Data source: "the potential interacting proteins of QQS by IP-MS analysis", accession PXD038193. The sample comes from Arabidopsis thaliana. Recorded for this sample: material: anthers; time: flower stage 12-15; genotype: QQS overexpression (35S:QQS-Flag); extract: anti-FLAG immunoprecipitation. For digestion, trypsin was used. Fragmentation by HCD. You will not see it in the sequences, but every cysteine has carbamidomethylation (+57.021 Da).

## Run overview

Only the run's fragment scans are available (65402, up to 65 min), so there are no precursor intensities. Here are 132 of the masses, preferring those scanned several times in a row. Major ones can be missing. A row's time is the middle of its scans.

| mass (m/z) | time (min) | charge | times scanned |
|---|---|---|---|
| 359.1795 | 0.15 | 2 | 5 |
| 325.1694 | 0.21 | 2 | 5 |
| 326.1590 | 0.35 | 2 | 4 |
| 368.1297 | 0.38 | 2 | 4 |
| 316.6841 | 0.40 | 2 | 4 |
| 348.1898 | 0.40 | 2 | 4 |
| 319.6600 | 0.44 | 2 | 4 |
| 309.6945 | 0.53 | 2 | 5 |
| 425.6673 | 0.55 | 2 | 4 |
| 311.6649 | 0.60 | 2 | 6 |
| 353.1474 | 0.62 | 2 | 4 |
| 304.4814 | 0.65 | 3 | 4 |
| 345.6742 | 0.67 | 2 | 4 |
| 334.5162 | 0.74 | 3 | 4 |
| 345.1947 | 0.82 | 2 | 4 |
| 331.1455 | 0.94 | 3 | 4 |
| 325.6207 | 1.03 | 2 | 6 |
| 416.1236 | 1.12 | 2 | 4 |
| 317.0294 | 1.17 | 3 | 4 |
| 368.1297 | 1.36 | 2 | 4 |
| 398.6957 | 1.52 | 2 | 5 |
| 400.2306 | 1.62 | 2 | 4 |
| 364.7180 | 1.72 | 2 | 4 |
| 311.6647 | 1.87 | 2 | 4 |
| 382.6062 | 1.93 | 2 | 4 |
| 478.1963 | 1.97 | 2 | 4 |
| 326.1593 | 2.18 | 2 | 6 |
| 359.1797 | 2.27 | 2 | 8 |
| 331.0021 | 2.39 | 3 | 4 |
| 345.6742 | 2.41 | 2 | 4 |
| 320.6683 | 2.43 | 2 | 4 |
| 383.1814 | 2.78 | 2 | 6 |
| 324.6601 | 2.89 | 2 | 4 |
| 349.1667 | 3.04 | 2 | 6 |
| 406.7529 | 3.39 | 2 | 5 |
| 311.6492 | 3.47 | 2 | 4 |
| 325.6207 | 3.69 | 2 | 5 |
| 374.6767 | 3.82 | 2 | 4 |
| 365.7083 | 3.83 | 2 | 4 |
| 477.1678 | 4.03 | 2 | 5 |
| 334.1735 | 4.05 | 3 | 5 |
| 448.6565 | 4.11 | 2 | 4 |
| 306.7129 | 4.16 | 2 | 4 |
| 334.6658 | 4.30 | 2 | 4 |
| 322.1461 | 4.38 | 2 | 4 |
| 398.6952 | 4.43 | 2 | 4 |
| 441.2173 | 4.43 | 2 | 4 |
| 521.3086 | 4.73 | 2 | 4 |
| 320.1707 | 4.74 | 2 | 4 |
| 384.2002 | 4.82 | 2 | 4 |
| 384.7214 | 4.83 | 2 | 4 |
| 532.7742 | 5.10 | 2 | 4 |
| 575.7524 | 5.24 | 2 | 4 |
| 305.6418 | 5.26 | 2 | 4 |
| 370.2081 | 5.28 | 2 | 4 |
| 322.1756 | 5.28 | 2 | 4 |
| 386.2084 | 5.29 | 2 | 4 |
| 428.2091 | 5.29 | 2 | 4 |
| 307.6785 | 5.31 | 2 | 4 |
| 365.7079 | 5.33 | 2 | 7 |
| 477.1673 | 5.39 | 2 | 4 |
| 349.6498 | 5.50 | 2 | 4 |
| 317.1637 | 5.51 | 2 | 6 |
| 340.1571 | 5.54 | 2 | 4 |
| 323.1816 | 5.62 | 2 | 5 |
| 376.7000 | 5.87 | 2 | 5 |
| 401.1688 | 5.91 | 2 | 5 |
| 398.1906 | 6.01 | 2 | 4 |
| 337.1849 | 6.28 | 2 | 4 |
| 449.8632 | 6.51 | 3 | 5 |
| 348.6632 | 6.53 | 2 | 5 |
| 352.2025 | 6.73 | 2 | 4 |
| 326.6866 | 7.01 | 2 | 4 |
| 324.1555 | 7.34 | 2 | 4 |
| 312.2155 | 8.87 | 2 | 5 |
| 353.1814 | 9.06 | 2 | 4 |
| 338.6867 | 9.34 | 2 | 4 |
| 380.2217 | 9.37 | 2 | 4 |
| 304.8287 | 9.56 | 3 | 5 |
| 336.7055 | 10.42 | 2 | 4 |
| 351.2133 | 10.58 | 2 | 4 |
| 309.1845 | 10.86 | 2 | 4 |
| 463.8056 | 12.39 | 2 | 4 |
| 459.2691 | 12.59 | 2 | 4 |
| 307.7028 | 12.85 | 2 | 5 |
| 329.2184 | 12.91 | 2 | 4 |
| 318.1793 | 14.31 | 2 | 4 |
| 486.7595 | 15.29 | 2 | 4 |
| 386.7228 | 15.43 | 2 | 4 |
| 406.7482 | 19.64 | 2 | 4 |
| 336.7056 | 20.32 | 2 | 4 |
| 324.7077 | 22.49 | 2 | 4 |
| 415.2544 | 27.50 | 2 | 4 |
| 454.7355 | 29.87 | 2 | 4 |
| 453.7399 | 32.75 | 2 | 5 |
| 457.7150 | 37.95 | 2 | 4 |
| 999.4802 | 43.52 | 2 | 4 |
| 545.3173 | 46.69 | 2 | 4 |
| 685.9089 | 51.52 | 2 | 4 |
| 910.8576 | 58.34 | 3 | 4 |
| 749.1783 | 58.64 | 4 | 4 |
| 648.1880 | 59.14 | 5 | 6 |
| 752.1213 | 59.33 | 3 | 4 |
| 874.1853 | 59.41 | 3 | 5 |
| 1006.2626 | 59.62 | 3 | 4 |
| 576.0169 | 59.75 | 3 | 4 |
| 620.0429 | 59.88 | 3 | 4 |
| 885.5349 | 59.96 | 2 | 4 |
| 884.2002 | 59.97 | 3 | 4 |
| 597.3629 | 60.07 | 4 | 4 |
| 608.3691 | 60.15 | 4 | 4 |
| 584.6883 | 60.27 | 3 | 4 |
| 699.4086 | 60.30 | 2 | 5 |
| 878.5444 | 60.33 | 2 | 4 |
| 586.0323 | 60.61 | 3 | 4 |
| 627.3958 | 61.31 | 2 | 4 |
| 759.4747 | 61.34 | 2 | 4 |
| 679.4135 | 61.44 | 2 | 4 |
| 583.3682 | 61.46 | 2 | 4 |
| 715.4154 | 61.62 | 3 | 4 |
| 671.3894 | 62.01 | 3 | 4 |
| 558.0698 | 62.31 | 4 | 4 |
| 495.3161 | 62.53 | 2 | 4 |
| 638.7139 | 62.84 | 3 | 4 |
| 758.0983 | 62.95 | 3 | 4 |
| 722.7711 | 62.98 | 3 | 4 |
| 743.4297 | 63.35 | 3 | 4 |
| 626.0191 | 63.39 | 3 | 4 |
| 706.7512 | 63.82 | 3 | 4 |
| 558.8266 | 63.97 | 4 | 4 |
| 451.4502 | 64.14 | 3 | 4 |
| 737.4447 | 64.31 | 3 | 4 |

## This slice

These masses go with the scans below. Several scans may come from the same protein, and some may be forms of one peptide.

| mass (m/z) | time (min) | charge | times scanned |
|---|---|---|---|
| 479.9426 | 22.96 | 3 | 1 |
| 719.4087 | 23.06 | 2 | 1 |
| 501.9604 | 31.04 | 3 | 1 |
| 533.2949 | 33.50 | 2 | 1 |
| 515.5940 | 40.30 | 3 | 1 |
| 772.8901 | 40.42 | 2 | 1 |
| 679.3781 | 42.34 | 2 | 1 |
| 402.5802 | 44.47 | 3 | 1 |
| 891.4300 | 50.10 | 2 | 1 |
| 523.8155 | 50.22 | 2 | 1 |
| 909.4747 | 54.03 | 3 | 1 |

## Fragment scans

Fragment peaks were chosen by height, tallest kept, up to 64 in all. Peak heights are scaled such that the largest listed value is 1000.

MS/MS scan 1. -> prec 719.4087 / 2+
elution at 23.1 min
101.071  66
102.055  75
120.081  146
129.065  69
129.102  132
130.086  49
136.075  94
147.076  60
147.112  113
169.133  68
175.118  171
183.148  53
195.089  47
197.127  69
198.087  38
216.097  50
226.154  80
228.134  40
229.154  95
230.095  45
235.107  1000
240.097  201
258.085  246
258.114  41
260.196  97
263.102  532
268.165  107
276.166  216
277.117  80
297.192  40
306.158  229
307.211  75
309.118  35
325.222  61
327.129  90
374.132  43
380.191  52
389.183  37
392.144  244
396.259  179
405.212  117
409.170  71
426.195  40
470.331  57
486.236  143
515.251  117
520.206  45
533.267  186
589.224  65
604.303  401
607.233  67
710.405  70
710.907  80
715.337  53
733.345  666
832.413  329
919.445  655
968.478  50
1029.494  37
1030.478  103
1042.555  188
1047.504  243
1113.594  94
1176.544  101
ID: KPVAPVESCPILK - confident, 99%
Source protein: Glycerol-3-phosphate dehydrogenase [NAD(+)] GPDHC1, cytosolic (GPDHC1, O22216)
Ions assigned:
101.071  66 unassigned
102.055  75 imm(E)
120.081  146 unassigned
129.065  69 unassigned
129.102  132 y1-18
130.086  49 y1-17
136.075  94 unassigned
147.076  60 unassigned
147.112  113 y1
169.133  68 unassigned
175.118  171 unassigned
183.148  53 unassigned
195.089  47 unassigned
197.127  69 unassigned
198.087  38 unassigned
216.097  50 unassigned
226.154  80 b2
228.134  40 unassigned
229.154  95 unassigned
230.095  45 unassigned
235.107  1000 unassigned
240.097  201 unassigned
258.085  246 unassigned
258.114  41 unassigned
260.196  97 y2
263.102  532 unassigned
268.165  107 unassigned
276.166  216 unassigned
277.117  80 unassigned
297.192  40 unassigned
306.158  229 unassigned
307.211  75 b3-18
309.118  35 unassigned
325.222  61 b3
327.129  90 unassigned
374.132  43 unassigned
380.191  52 unassigned
389.183  37 unassigned
392.144  244 unassigned
396.259  179 b4
405.212  117 unassigned
409.170  71 unassigned
426.195  40 unassigned
470.331  57 y4
486.236  143 unassigned
515.251  117 unassigned
520.206  45 unassigned
533.267  186 b10^2+
589.224  65 unassigned
604.303  401 unassigned
607.233  67 unassigned
710.405  70 parent-18^2+
710.907  80 parent-18^2+ M+1
715.337  53 unassigned
733.345  666 unassigned
832.413  329 unassigned
919.445  655 unassigned
968.478  50 b9
1029.494  37 unassigned
1030.478  103 unassigned
1042.555  188 y9
1047.504  243 unassigned
1113.594  94 y10
1176.544  101 unassigned
Further peaks fit a co-eluting peptide: DFEQSVEAQETR (2+, m/z 719.83): y1 175.118, b2 263.102, y2 276.166, b3 392.144, y5 604.303, b5 607.233, y6 733.345, y7 832.413, y8 919.445, y9 1047.504, y10 1176.544

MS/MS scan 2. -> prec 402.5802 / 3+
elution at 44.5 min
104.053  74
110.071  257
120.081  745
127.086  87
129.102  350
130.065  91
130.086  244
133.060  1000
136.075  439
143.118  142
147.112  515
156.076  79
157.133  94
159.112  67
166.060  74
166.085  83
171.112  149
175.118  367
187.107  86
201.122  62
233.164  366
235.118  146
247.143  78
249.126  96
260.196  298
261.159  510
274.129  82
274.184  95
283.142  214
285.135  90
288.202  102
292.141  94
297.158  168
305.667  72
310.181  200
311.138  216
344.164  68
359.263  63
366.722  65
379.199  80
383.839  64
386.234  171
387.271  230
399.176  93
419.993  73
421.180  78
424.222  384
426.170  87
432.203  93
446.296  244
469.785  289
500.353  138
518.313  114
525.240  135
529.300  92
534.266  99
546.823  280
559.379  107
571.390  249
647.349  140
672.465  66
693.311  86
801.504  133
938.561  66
ID: LGPHELLSVLK - confident, 99%
Source protein: Folate synthesis bifunctional protein, mitochondrial (MitHPPK/DHPS, Q9SZV3)
Ions assigned:
104.053  74 unassigned
110.071  257 imm(H)
120.081  745 unassigned
127.086  87 unassigned
129.102  350 y1-18
130.065  91 unassigned
130.086  244 y1-17
133.060  1000 unassigned
136.075  439 unassigned
143.118  142 a2
147.112  515 y1
156.076  79 unassigned
157.133  94 unassigned
159.112  67 unassigned
166.060  74 unassigned
166.085  83 unassigned
171.112  149 b2
175.118  367 unassigned
187.107  86 unassigned
201.122  62 unassigned
233.164  366 unassigned
235.118  146 unassigned
247.143  78 unassigned
249.126  96 unassigned
260.196  298 y2
261.159  510 unassigned
274.129  82 unassigned
274.184  95 unassigned
283.142  214 unassigned
285.135  90 unassigned
288.202  102 unassigned
292.141  94 internal GPH
297.158  168 unassigned
305.667  72 unassigned
310.181  200 unassigned
311.138  216 unassigned
344.164  68 unassigned
359.263  63 y3
366.722  65 unassigned
379.199  80 unassigned
383.839  64 unassigned
386.234  171 unassigned
387.271  230 unassigned
399.176  93 unassigned
419.993  73 unassigned
421.180  78 internal GPHE
424.222  384 unassigned
426.170  87 unassigned
432.203  93 unassigned
446.296  244 y4
469.785  289 y8^2+
500.353  138 unassigned
518.313  114 y9^2+
525.240  135 unassigned
529.300  92 unassigned
534.266  99 b5
546.823  280 y10^2+
559.379  107 y5
571.390  249 unassigned
647.349  140 b6
672.465  66 y6
693.311  86 unassigned
801.504  133 y7
938.561  66 y8

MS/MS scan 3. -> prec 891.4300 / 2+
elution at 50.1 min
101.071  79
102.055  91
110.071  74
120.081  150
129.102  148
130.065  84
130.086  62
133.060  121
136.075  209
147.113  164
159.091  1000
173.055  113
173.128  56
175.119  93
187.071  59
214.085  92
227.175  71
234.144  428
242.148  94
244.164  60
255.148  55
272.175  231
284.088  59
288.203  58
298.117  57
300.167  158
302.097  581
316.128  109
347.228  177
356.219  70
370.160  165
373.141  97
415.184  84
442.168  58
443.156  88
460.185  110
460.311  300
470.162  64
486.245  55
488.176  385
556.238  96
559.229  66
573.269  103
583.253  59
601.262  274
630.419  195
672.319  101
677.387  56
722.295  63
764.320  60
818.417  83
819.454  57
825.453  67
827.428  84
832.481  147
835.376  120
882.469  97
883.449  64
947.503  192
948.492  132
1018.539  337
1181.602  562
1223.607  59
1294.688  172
ID: DGEWLYADSDGILISK - confident, 99%
Source protein: Putative 4-hydroxy-4-methyl-2-oxoglutarate aldolase 3 (At5g56260, Q9FH13)
Ions assigned:
101.071  79 unassigned
102.055  91 imm(E)
110.071  74 unassigned
120.081  150 unassigned
129.102  148 y1-18
130.065  84 unassigned
130.086  62 y1-17
133.060  121 unassigned
136.075  209 imm(Y)
147.113  164 y1
159.091  1000 imm(W)
173.055  113 b2
173.128  56 unassigned
175.119  93 unassigned
187.071  59 internal GE
214.085  92 unassigned
227.175  71 internal IL
234.144  428 y2
242.148  94 unassigned
244.164  60 unassigned
255.148  55 unassigned
272.175  231 unassigned
284.088  59 b3-18
288.203  58 unassigned
298.117  57 internal EW-18
300.167  158 unassigned
302.097  581 b3
316.128  109 internal EW
347.228  177 y3
356.219  70 unassigned
370.160  165 unassigned
373.141  97 unassigned
415.184  84 unassigned
442.168  58 unassigned
443.156  88 unassigned
460.185  110 a4
460.311  300 y4
470.162  64 b4-18
486.245  55 unassigned
488.176  385 b4
556.238  96 unassigned
559.229  66 unassigned
573.269  103 a5
583.253  59 b5-18
601.262  274 b5
630.419  195 y6
672.319  101 unassigned
677.387  56 unassigned
722.295  63 unassigned
764.320  60 b6
818.417  83 unassigned
819.454  57 unassigned
825.453  67 unassigned
827.428  84 unassigned
832.481  147 y8
835.376  120 unassigned
882.469  97 unassigned
883.449  64 unassigned
947.503  192 y9
948.492  132 unassigned
1018.539  337 y10
1181.602  562 y11
1223.607  59 unassigned
1294.688  172 y12

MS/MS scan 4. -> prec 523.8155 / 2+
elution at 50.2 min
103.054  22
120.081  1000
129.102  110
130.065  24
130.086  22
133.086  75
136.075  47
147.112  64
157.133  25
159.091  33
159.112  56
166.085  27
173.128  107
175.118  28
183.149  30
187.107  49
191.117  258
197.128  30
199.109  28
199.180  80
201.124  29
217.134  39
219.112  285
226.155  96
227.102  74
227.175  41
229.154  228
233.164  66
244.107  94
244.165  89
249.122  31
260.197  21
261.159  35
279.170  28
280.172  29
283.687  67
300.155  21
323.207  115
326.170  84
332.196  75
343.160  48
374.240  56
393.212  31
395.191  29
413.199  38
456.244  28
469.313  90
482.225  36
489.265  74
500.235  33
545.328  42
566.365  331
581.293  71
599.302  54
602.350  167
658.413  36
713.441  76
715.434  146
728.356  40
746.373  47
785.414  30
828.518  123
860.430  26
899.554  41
ID: FALLLDNLK - confident, 99%
Source protein: a variant or close relative of Peroxiredoxin-2B (PRXIIB, Q9XEX2)
Ions assigned:
103.054  22 unassigned
120.081  1000 imm(F)
129.102  110 y1-18
130.065  24 unassigned
130.086  22 y1-17
133.086  75 unassigned
136.075  47 unassigned
147.112  64 y1
157.133  25 unassigned
159.091  33 unassigned
159.112  56 unassigned
166.085  27 unassigned
173.128  107 unassigned
175.118  28 unassigned
183.149  30 unassigned
187.107  49 unassigned
191.117  258 a2
197.128  30 unassigned
199.109  28 unassigned
199.180  80 internal LL-28
201.124  29 unassigned
217.134  39 unassigned
219.112  285 b2
226.155  96 unassigned
227.102  74 unassigned
227.175  41 internal LL
229.154  228 unassigned
233.164  66 unassigned
244.107  94 unassigned
244.165  89 unassigned
249.122  31 unassigned
260.197  21 y2
261.159  35 unassigned
279.170  28 unassigned
280.172  29 unassigned
283.687  67 unassigned
300.155  21 unassigned
323.207  115 unassigned
326.170  84 unassigned
332.196  75 b3
343.160  48 internal LDN
374.240  56 y3
393.212  31 unassigned
395.191  29 unassigned
413.199  38 unassigned
456.244  28 internal LLDN
469.313  90 unassigned
482.225  36 unassigned
489.265  74 y4
500.235  33 unassigned
545.328  42 unassigned
566.365  331 unassigned
581.293  71 unassigned
599.302  54 unassigned
602.350  167 y5
658.413  36 unassigned
713.441  76 unassigned
715.434  146 y6
728.356  40 unassigned
746.373  47 unassigned
785.414  30 unassigned
828.518  123 y7
860.430  26 unassigned
899.554  41 y8

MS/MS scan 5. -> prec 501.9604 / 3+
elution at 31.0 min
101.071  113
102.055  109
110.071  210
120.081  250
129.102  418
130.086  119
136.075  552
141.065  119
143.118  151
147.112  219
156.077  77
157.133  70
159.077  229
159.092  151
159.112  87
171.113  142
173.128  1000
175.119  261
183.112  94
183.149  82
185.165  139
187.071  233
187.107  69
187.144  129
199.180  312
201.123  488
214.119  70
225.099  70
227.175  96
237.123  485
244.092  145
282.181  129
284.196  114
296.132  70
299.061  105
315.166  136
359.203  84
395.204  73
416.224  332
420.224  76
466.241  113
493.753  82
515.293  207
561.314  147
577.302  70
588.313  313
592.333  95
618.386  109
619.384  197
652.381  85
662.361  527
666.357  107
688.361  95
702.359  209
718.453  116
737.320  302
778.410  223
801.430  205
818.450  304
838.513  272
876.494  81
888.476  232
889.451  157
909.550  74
ID: SIAVSHAPILVGPSR - confident, 99%
Source protein: Folate synthesis bifunctional protein, mitochondrial (MitHPPK/DHPS, Q9SZV3)
Ions assigned:
101.071  113 unassigned
102.055  109 unassigned
110.071  210 imm(H)
120.081  250 unassigned
129.102  418 unassigned
130.086  119 unassigned
136.075  552 unassigned
141.065  119 unassigned
143.118  151 unassigned
147.112  219 unassigned
156.077  77 unassigned
157.133  70 unassigned
159.077  229 unassigned
159.092  151 unassigned
159.112  87 unassigned
171.113  142 unassigned
173.128  1000 a2
175.119  261 y1
183.112  94 b2-18
183.149  82 unassigned
185.165  139 unassigned
187.071  233 unassigned
187.107  69 unassigned
187.144  129 unassigned
199.180  312 unassigned
201.123  488 b2
214.119  70 unassigned
225.099  70 unassigned
227.175  96 unassigned
237.123  485 unassigned
244.092  145 unassigned
282.181  129 internal API
284.196  114 internal IAV
296.132  70 unassigned
299.061  105 unassigned
315.166  136 unassigned
359.203  84 y3
395.204  73 internal AVSH
416.224  332 y4
420.224  76 unassigned
466.241  113 unassigned
493.753  82 unassigned
515.293  207 y5
561.314  147 unassigned
577.302  70 unassigned
588.313  313 unassigned
592.333  95 unassigned
618.386  109 unassigned
619.384  197 unassigned
652.381  85 y13^2+
662.361  527 unassigned
666.357  107 b7
688.361  95 unassigned
702.359  209 unassigned
718.453  116 unassigned
737.320  302 unassigned
778.410  223 unassigned
801.430  205 unassigned
818.450  304 unassigned
838.513  272 y8
876.494  81 b9
888.476  232 unassigned
889.451  157 unassigned
909.550  74 y9

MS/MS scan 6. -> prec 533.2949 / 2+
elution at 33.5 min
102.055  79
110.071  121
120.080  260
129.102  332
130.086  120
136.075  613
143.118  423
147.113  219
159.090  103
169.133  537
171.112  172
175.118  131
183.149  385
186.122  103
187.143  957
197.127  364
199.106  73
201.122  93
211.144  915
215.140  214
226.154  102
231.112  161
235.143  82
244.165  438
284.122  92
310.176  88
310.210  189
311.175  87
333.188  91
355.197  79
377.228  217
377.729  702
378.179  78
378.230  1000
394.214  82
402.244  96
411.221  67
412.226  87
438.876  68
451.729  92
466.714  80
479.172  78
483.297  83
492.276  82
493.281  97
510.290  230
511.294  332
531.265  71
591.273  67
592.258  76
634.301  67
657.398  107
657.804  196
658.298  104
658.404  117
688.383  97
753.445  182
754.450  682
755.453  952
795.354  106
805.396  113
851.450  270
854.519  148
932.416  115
ID: TLYADEILK - fairly confident, 90%
Source protein: Glycerol-3-phosphate dehydrogenase [NAD(+)] GPDHC1, cytosolic (GPDHC1, O22216)
Ions assigned:
102.055  79 imm(E)
110.071  121 unassigned
120.080  260 unassigned
129.102  332 y1-18
130.086  120 y1-17
136.075  613 imm(Y)
143.118  423 unassigned
147.113  219 y1
159.090  103 unassigned
169.133  537 unassigned
171.112  172 unassigned
175.118  131 unassigned
183.149  385 unassigned
186.122  103 unassigned
187.143  957 a2
197.127  364 b2-18
199.106  73 unassigned
201.122  93 unassigned
211.144  915 unassigned
215.140  214 b2
226.154  102 unassigned
231.112  161 unassigned
235.143  82 unassigned
244.165  438 unassigned
284.122  92 unassigned
310.176  88 unassigned
310.210  189 unassigned
311.175  87 unassigned
333.188  91 unassigned
355.197  79 unassigned
377.228  217 unassigned
377.729  702 unassigned
378.179  78 unassigned
378.230  1000 unassigned
394.214  82 unassigned
402.244  96 unassigned
411.221  67 unassigned
412.226  87 unassigned
438.876  68 unassigned
451.729  92 unassigned
466.714  80 unassigned
479.172  78 unassigned
483.297  83 unassigned
492.276  82 unassigned
493.281  97 unassigned
510.290  230 unassigned
511.294  332 unassigned
531.265  71 unassigned
591.273  67 unassigned
592.258  76 unassigned
634.301  67 unassigned
657.398  107 unassigned
657.804  196 unassigned
658.298  104 unassigned
658.404  117 unassigned
688.383  97 y6
753.445  182 unassigned
754.450  682 unassigned
755.453  952 unassigned
795.354  106 unassigned
805.396  113 unassigned
851.450  270 y7
854.519  148 unassigned
932.416  115 unassigned

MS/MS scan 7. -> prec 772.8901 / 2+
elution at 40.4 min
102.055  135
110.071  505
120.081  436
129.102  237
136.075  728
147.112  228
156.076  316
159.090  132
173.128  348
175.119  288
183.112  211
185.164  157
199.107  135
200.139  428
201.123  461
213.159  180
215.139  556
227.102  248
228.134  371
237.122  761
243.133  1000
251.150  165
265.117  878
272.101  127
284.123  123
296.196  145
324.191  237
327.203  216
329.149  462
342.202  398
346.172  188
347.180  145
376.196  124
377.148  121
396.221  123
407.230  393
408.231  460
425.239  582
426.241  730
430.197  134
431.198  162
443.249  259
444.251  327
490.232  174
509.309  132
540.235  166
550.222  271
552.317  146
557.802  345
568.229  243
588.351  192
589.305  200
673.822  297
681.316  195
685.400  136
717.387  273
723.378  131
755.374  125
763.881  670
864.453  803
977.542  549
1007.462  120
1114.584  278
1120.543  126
ID: ETAEHLFEVINSR - confident, 99%
Source protein: Glycerol-3-phosphate dehydrogenase [NAD(+)] GPDHC1, cytosolic (GPDHC1, O22216)
Ions assigned:
102.055  135 a1
110.071  505 imm(H)
120.081  436 imm(F)
129.102  237 unassigned
136.075  728 unassigned
147.112  228 unassigned
156.076  316 unassigned
159.090  132 unassigned
173.128  348 unassigned
175.119  288 y1
183.112  211 unassigned
185.164  157 unassigned
199.107  135 unassigned
200.139  428 unassigned
201.123  461 unassigned
213.159  180 unassigned
215.139  556 unassigned
227.102  248 unassigned
228.134  371 unassigned
237.122  761 unassigned
243.133  1000 unassigned
251.150  165 unassigned
265.117  878 unassigned
272.101  127 unassigned
284.123  123 b3-18
296.196  145 unassigned
324.191  237 internal EVI-18
327.203  216 internal VIN
329.149  462 unassigned
342.202  398 internal EVI
346.172  188 unassigned
347.180  145 unassigned
376.196  124 y3
377.148  121 unassigned
396.221  123 unassigned
407.230  393 unassigned
408.231  460 unassigned
425.239  582 unassigned
426.241  730 unassigned
430.197  134 unassigned
431.198  162 unassigned
443.249  259 unassigned
444.251  327 unassigned
490.232  174 unassigned
509.309  132 unassigned
540.235  166 unassigned
550.222  271 b5-18
552.317  146 unassigned
557.802  345 y9^2+
568.229  243 b5
588.351  192 y5
589.305  200 unassigned
673.822  297 unassigned
681.316  195 b6
685.400  136 unassigned
717.387  273 y6
723.378  131 unassigned
755.374  125 unassigned
763.881  670 parent-18^2+
864.453  803 y7
977.542  549 y8
1007.462  120 unassigned
1114.584  278 y9
1120.543  126 unassigned

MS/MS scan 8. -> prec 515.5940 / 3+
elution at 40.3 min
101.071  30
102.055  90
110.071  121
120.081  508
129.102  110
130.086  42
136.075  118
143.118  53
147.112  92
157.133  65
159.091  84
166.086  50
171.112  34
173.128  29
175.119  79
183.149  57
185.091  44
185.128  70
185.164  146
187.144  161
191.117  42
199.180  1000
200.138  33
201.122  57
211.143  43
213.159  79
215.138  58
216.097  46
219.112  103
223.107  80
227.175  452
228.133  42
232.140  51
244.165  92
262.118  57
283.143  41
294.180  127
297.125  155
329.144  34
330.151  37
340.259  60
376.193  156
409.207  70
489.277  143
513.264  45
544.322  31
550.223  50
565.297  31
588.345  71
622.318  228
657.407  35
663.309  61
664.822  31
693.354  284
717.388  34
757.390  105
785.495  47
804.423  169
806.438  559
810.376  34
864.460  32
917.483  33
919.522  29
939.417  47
The same neutral mass as scan 7, at another charge and at about the same time. The peaks in common include that scan's y1, y3, y5, y6 and y7.
ID: ETAEHLFEVINSR - confident, 99%
Source protein: Glycerol-3-phosphate dehydrogenase [NAD(+)] GPDHC1, cytosolic (GPDHC1, O22216)
Ions assigned:
101.071  30 unassigned
102.055  90 a1
110.071  121 imm(H)
120.081  508 imm(F)
129.102  110 unassigned
130.086  42 unassigned
136.075  118 unassigned
143.118  53 unassigned
147.112  92 unassigned
157.133  65 unassigned
159.091  84 unassigned
166.086  50 unassigned
171.112  34 unassigned
173.128  29 unassigned
175.119  79 y1
183.149  57 unassigned
185.091  44 unassigned
185.128  70 unassigned
185.164  146 unassigned
187.144  161 unassigned
191.117  42 unassigned
199.180  1000 unassigned
200.138  33 unassigned
201.122  57 unassigned
211.143  43 unassigned
213.159  79 unassigned
215.138  58 unassigned
216.097  46 unassigned
219.112  103 unassigned
223.107  80 unassigned
227.175  452 unassigned
228.133  42 unassigned
232.140  51 unassigned
244.165  92 unassigned
262.118  57 unassigned
283.143  41 unassigned
294.180  127 unassigned
297.125  155 unassigned
329.144  34 unassigned
330.151  37 unassigned
340.259  60 unassigned
376.193  156 y3
409.207  70 unassigned
489.277  143 y4
513.264  45 unassigned
544.322  31 unassigned
550.223  50 b5-18
565.297  31 unassigned
588.345  71 y5
622.318  228 y10^2+
657.407  35 unassigned
663.309  61 b6-18
664.822  31 unassigned
693.354  284 unassigned
717.388  34 y6
757.390  105 unassigned
785.495  47 unassigned
804.423  169 unassigned
806.438  559 unassigned
810.376  34 b7-18
864.460  32 y7
917.483  33 unassigned
919.522  29 unassigned
939.417  47 b8-18

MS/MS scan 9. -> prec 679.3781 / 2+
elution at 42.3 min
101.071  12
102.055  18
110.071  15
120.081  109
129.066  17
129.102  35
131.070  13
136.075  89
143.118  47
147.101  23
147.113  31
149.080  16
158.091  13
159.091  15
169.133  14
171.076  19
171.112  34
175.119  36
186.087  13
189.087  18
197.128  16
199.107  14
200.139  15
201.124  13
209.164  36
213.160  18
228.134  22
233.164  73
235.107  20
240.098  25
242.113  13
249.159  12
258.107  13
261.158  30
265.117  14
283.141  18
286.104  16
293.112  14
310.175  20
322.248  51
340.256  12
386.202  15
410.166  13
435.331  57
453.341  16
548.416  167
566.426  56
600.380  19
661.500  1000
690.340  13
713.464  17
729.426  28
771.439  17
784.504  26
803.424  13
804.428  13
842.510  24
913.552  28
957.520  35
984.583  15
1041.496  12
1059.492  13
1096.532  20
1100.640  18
ID: EQSTQAILQALR - fairly confident, 90%
Source protein: Glycerol-3-phosphate dehydrogenase [NAD(+)] GPDHC1, cytosolic (GPDHC1, O22216)
Ions assigned:
101.071  12 imm(Q)
102.055  18 a1
110.071  15 unassigned
120.081  109 unassigned
129.066  17 unassigned
129.102  35 unassigned
131.070  13 unassigned
136.075  89 unassigned
143.118  47 unassigned
147.101  23 unassigned
147.113  31 unassigned
149.080  16 unassigned
158.091  13 y1-17
159.091  15 unassigned
169.133  14 unassigned
171.076  19 unassigned
171.112  34 unassigned
175.119  36 y1
186.087  13 unassigned
189.087  18 unassigned
197.128  16 unassigned
199.107  14 unassigned
200.139  15 unassigned
201.124  13 unassigned
209.164  36 unassigned
213.160  18 unassigned
228.134  22 unassigned
233.164  73 unassigned
235.107  20 unassigned
240.098  25 b2-18
242.113  13 unassigned
249.159  12 unassigned
258.107  13 b2
261.158  30 unassigned
265.117  14 unassigned
283.141  18 unassigned
286.104  16 unassigned
293.112  14 unassigned
310.175  20 unassigned
322.248  51 unassigned
340.256  12 unassigned
386.202  15 unassigned
410.166  13 unassigned
435.331  57 unassigned
453.341  16 unassigned
548.416  167 unassigned
566.426  56 unassigned
600.380  19 y5
661.500  1000 unassigned
690.340  13 unassigned
713.464  17 y6
729.426  28 unassigned
771.439  17 unassigned
784.504  26 y7
803.424  13 unassigned
804.428  13 unassigned
842.510  24 unassigned
913.552  28 unassigned
957.520  35 unassigned
984.583  15 unassigned
1041.496  12 unassigned
1059.492  13 unassigned
1096.532  20 unassigned
1100.640  18 y10

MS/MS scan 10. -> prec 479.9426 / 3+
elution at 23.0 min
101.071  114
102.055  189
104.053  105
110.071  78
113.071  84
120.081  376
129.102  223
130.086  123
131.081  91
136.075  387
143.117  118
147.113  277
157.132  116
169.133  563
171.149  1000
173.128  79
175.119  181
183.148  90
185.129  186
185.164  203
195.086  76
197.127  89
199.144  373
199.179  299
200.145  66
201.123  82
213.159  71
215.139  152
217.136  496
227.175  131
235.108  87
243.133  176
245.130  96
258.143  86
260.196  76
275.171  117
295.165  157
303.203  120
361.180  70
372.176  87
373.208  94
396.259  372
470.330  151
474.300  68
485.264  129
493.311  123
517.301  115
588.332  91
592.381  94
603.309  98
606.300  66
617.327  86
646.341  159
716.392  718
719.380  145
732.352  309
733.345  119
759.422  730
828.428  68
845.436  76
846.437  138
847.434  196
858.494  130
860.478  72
The same neutral mass as scan 1, in a different charge state and at about the same time. Recurring here: scan 1's b4, y1, y2 and y4.
ID: KPVAPVESCPILK - fairly confident, 90%
Source protein: Glycerol-3-phosphate dehydrogenase [NAD(+)] GPDHC1, cytosolic (GPDHC1, O22216)
Ions assigned:
101.071  114 unassigned
102.055  189 imm(E)
104.053  105 unassigned
110.071  78 unassigned
113.071  84 unassigned
120.081  376 unassigned
129.102  223 y1-18
130.086  123 y1-17
131.081  91 unassigned
136.075  387 unassigned
143.117  118 unassigned
147.113  277 y1
157.132  116 unassigned
169.133  563 unassigned
171.149  1000 unassigned
173.128  79 unassigned
175.119  181 unassigned
183.148  90 unassigned
185.129  186 unassigned
185.164  203 unassigned
195.086  76 unassigned
197.127  89 unassigned
199.144  373 unassigned
199.179  299 unassigned
200.145  66 unassigned
201.123  82 unassigned
213.159  71 unassigned
215.139  152 unassigned
217.136  496 unassigned
227.175  131 unassigned
235.108  87 unassigned
243.133  176 unassigned
245.130  96 unassigned
258.143  86 unassigned
260.196  76 y2
275.171  117 unassigned
295.165  157 unassigned
303.203  120 unassigned
361.180  70 unassigned
372.176  87 unassigned
373.208  94 unassigned
396.259  372 b4
470.330  151 y4
474.300  68 unassigned
485.264  129 unassigned
493.311  123 b5
517.301  115 unassigned
588.332  91 unassigned
592.381  94 b6
603.309  98 unassigned
606.300  66 unassigned
617.327  86 unassigned
646.341  159 unassigned
716.392  718 unassigned
719.380  145 unassigned
732.352  309 unassigned
733.345  119 unassigned
759.422  730 unassigned
828.428  68 y7-18
845.436  76 unassigned
846.437  138 y7
847.434  196 unassigned
858.494  130 unassigned
860.478  72 unassigned
Further peaks fit a co-eluting peptide: LMGAGLDGVK (2+, m/z 480.76): b2 245.130, y3 303.203, y6 588.332, y8 716.392, y9 847.434

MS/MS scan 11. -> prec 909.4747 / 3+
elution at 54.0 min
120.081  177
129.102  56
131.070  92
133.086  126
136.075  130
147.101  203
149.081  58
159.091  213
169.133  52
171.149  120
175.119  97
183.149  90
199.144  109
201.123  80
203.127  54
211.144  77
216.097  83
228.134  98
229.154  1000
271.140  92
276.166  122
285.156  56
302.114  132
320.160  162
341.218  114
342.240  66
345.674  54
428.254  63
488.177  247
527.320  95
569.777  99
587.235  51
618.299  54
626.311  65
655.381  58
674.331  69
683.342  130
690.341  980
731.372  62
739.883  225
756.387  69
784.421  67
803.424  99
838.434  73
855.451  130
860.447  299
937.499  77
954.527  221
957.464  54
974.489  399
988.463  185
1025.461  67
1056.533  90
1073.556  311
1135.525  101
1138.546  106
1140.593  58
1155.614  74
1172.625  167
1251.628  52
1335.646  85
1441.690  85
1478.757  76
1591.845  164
ID: VVTNLQEAVWDADIVVNGLPSTETR - confident, 99%
Source protein: Glycerol-3-phosphate dehydrogenase [NAD(+)] GPDHC1, cytosolic (GPDHC1, O22216)
Ions assigned:
120.081  177 unassigned
129.102  56 unassigned
131.070  92 unassigned
133.086  126 unassigned
136.075  130 unassigned
147.101  203 unassigned
149.081  58 unassigned
159.091  213 imm(W)
169.133  52 unassigned
171.149  120 a2
175.119  97 y1
183.149  90 internal LP-28
199.144  109 b2
201.123  80 internal VT
203.127  54 unassigned
211.144  77 internal LP
216.097  83 internal TN
228.134  98 internal NL
229.154  1000 unassigned
271.140  92 internal VNG
276.166  122 y2
285.156  56 internal NGL
302.114  132 internal WD
320.160  162 unassigned
341.218  114 unassigned
342.240  66 unassigned
345.674  54 y6^2+
428.254  63 unassigned
488.177  247 internal WDAD
527.320  95 b5
569.777  99 unassigned
587.235  51 unassigned
618.299  54 unassigned
626.311  65 unassigned
655.381  58 b6
674.331  69 unassigned
683.342  130 unassigned
690.341  980 y6
731.372  62 unassigned
739.883  225 unassigned
756.387  69 unassigned
784.421  67 b7
803.424  99 y7
838.434  73 b8-17
855.451  130 b8
860.447  299 y8
937.499  77 b9-17
954.527  221 b9
957.464  54 y9-17
974.489  399 y9
988.463  185 unassigned
1025.461  67 unassigned
1056.533  90 y10-17
1073.556  311 y10
1135.525  101 unassigned
1138.546  106 unassigned
1140.593  58 b10
1155.614  74 unassigned
1172.625  167 y11
1251.628  52 unassigned
1335.646  85 unassigned
1441.690  85 b13
1478.757  76 unassigned
1591.845  164 unassigned

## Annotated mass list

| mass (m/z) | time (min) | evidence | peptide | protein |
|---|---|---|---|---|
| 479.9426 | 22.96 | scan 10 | KPVAPVESCPILK | GPDHC1 |
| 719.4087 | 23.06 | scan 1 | KPVAPVESCPILK | GPDHC1 |
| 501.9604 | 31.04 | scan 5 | SIAVSHAPILVGPSR | MitHPPK/DHPS |
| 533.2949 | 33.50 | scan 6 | TLYADEILK | GPDHC1 |
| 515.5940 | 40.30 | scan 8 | ETAEHLFEVINSR | GPDHC1 |
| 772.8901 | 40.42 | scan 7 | ETAEHLFEVINSR | GPDHC1 |
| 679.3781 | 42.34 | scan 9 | EQSTQAILQALR | GPDHC1 |
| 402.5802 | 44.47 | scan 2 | LGPHELLSVLK | MitHPPK/DHPS |
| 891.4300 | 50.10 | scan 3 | DGEWLYADSDGILISK | At5g56260 |
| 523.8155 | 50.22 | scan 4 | FALLLDNLK | a variant or close relative of PRXIIB |
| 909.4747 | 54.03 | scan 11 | VVTNLQEAVWDADIVVNGLPSTETR | GPDHC1 |

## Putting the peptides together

- Scans 1, 6, 7, 8, 9, 10 and 11: 5 peptides of Glycerol-3-phosphate dehydrogenase [NAD(+)] GPDHC1, cytosolic (GPDHC1, O22216). These scans cover residues 86-98, 123-131, 148-172, 401-413 and 423-434 of its 462 residues.
- Scans 2 and 5: 2 peptides of Folate synthesis bifunctional protein, mitochondrial (MitHPPK/DHPS, Q9SZV3). These scans cover residues 149-159 and 479-493 of its 554 residues.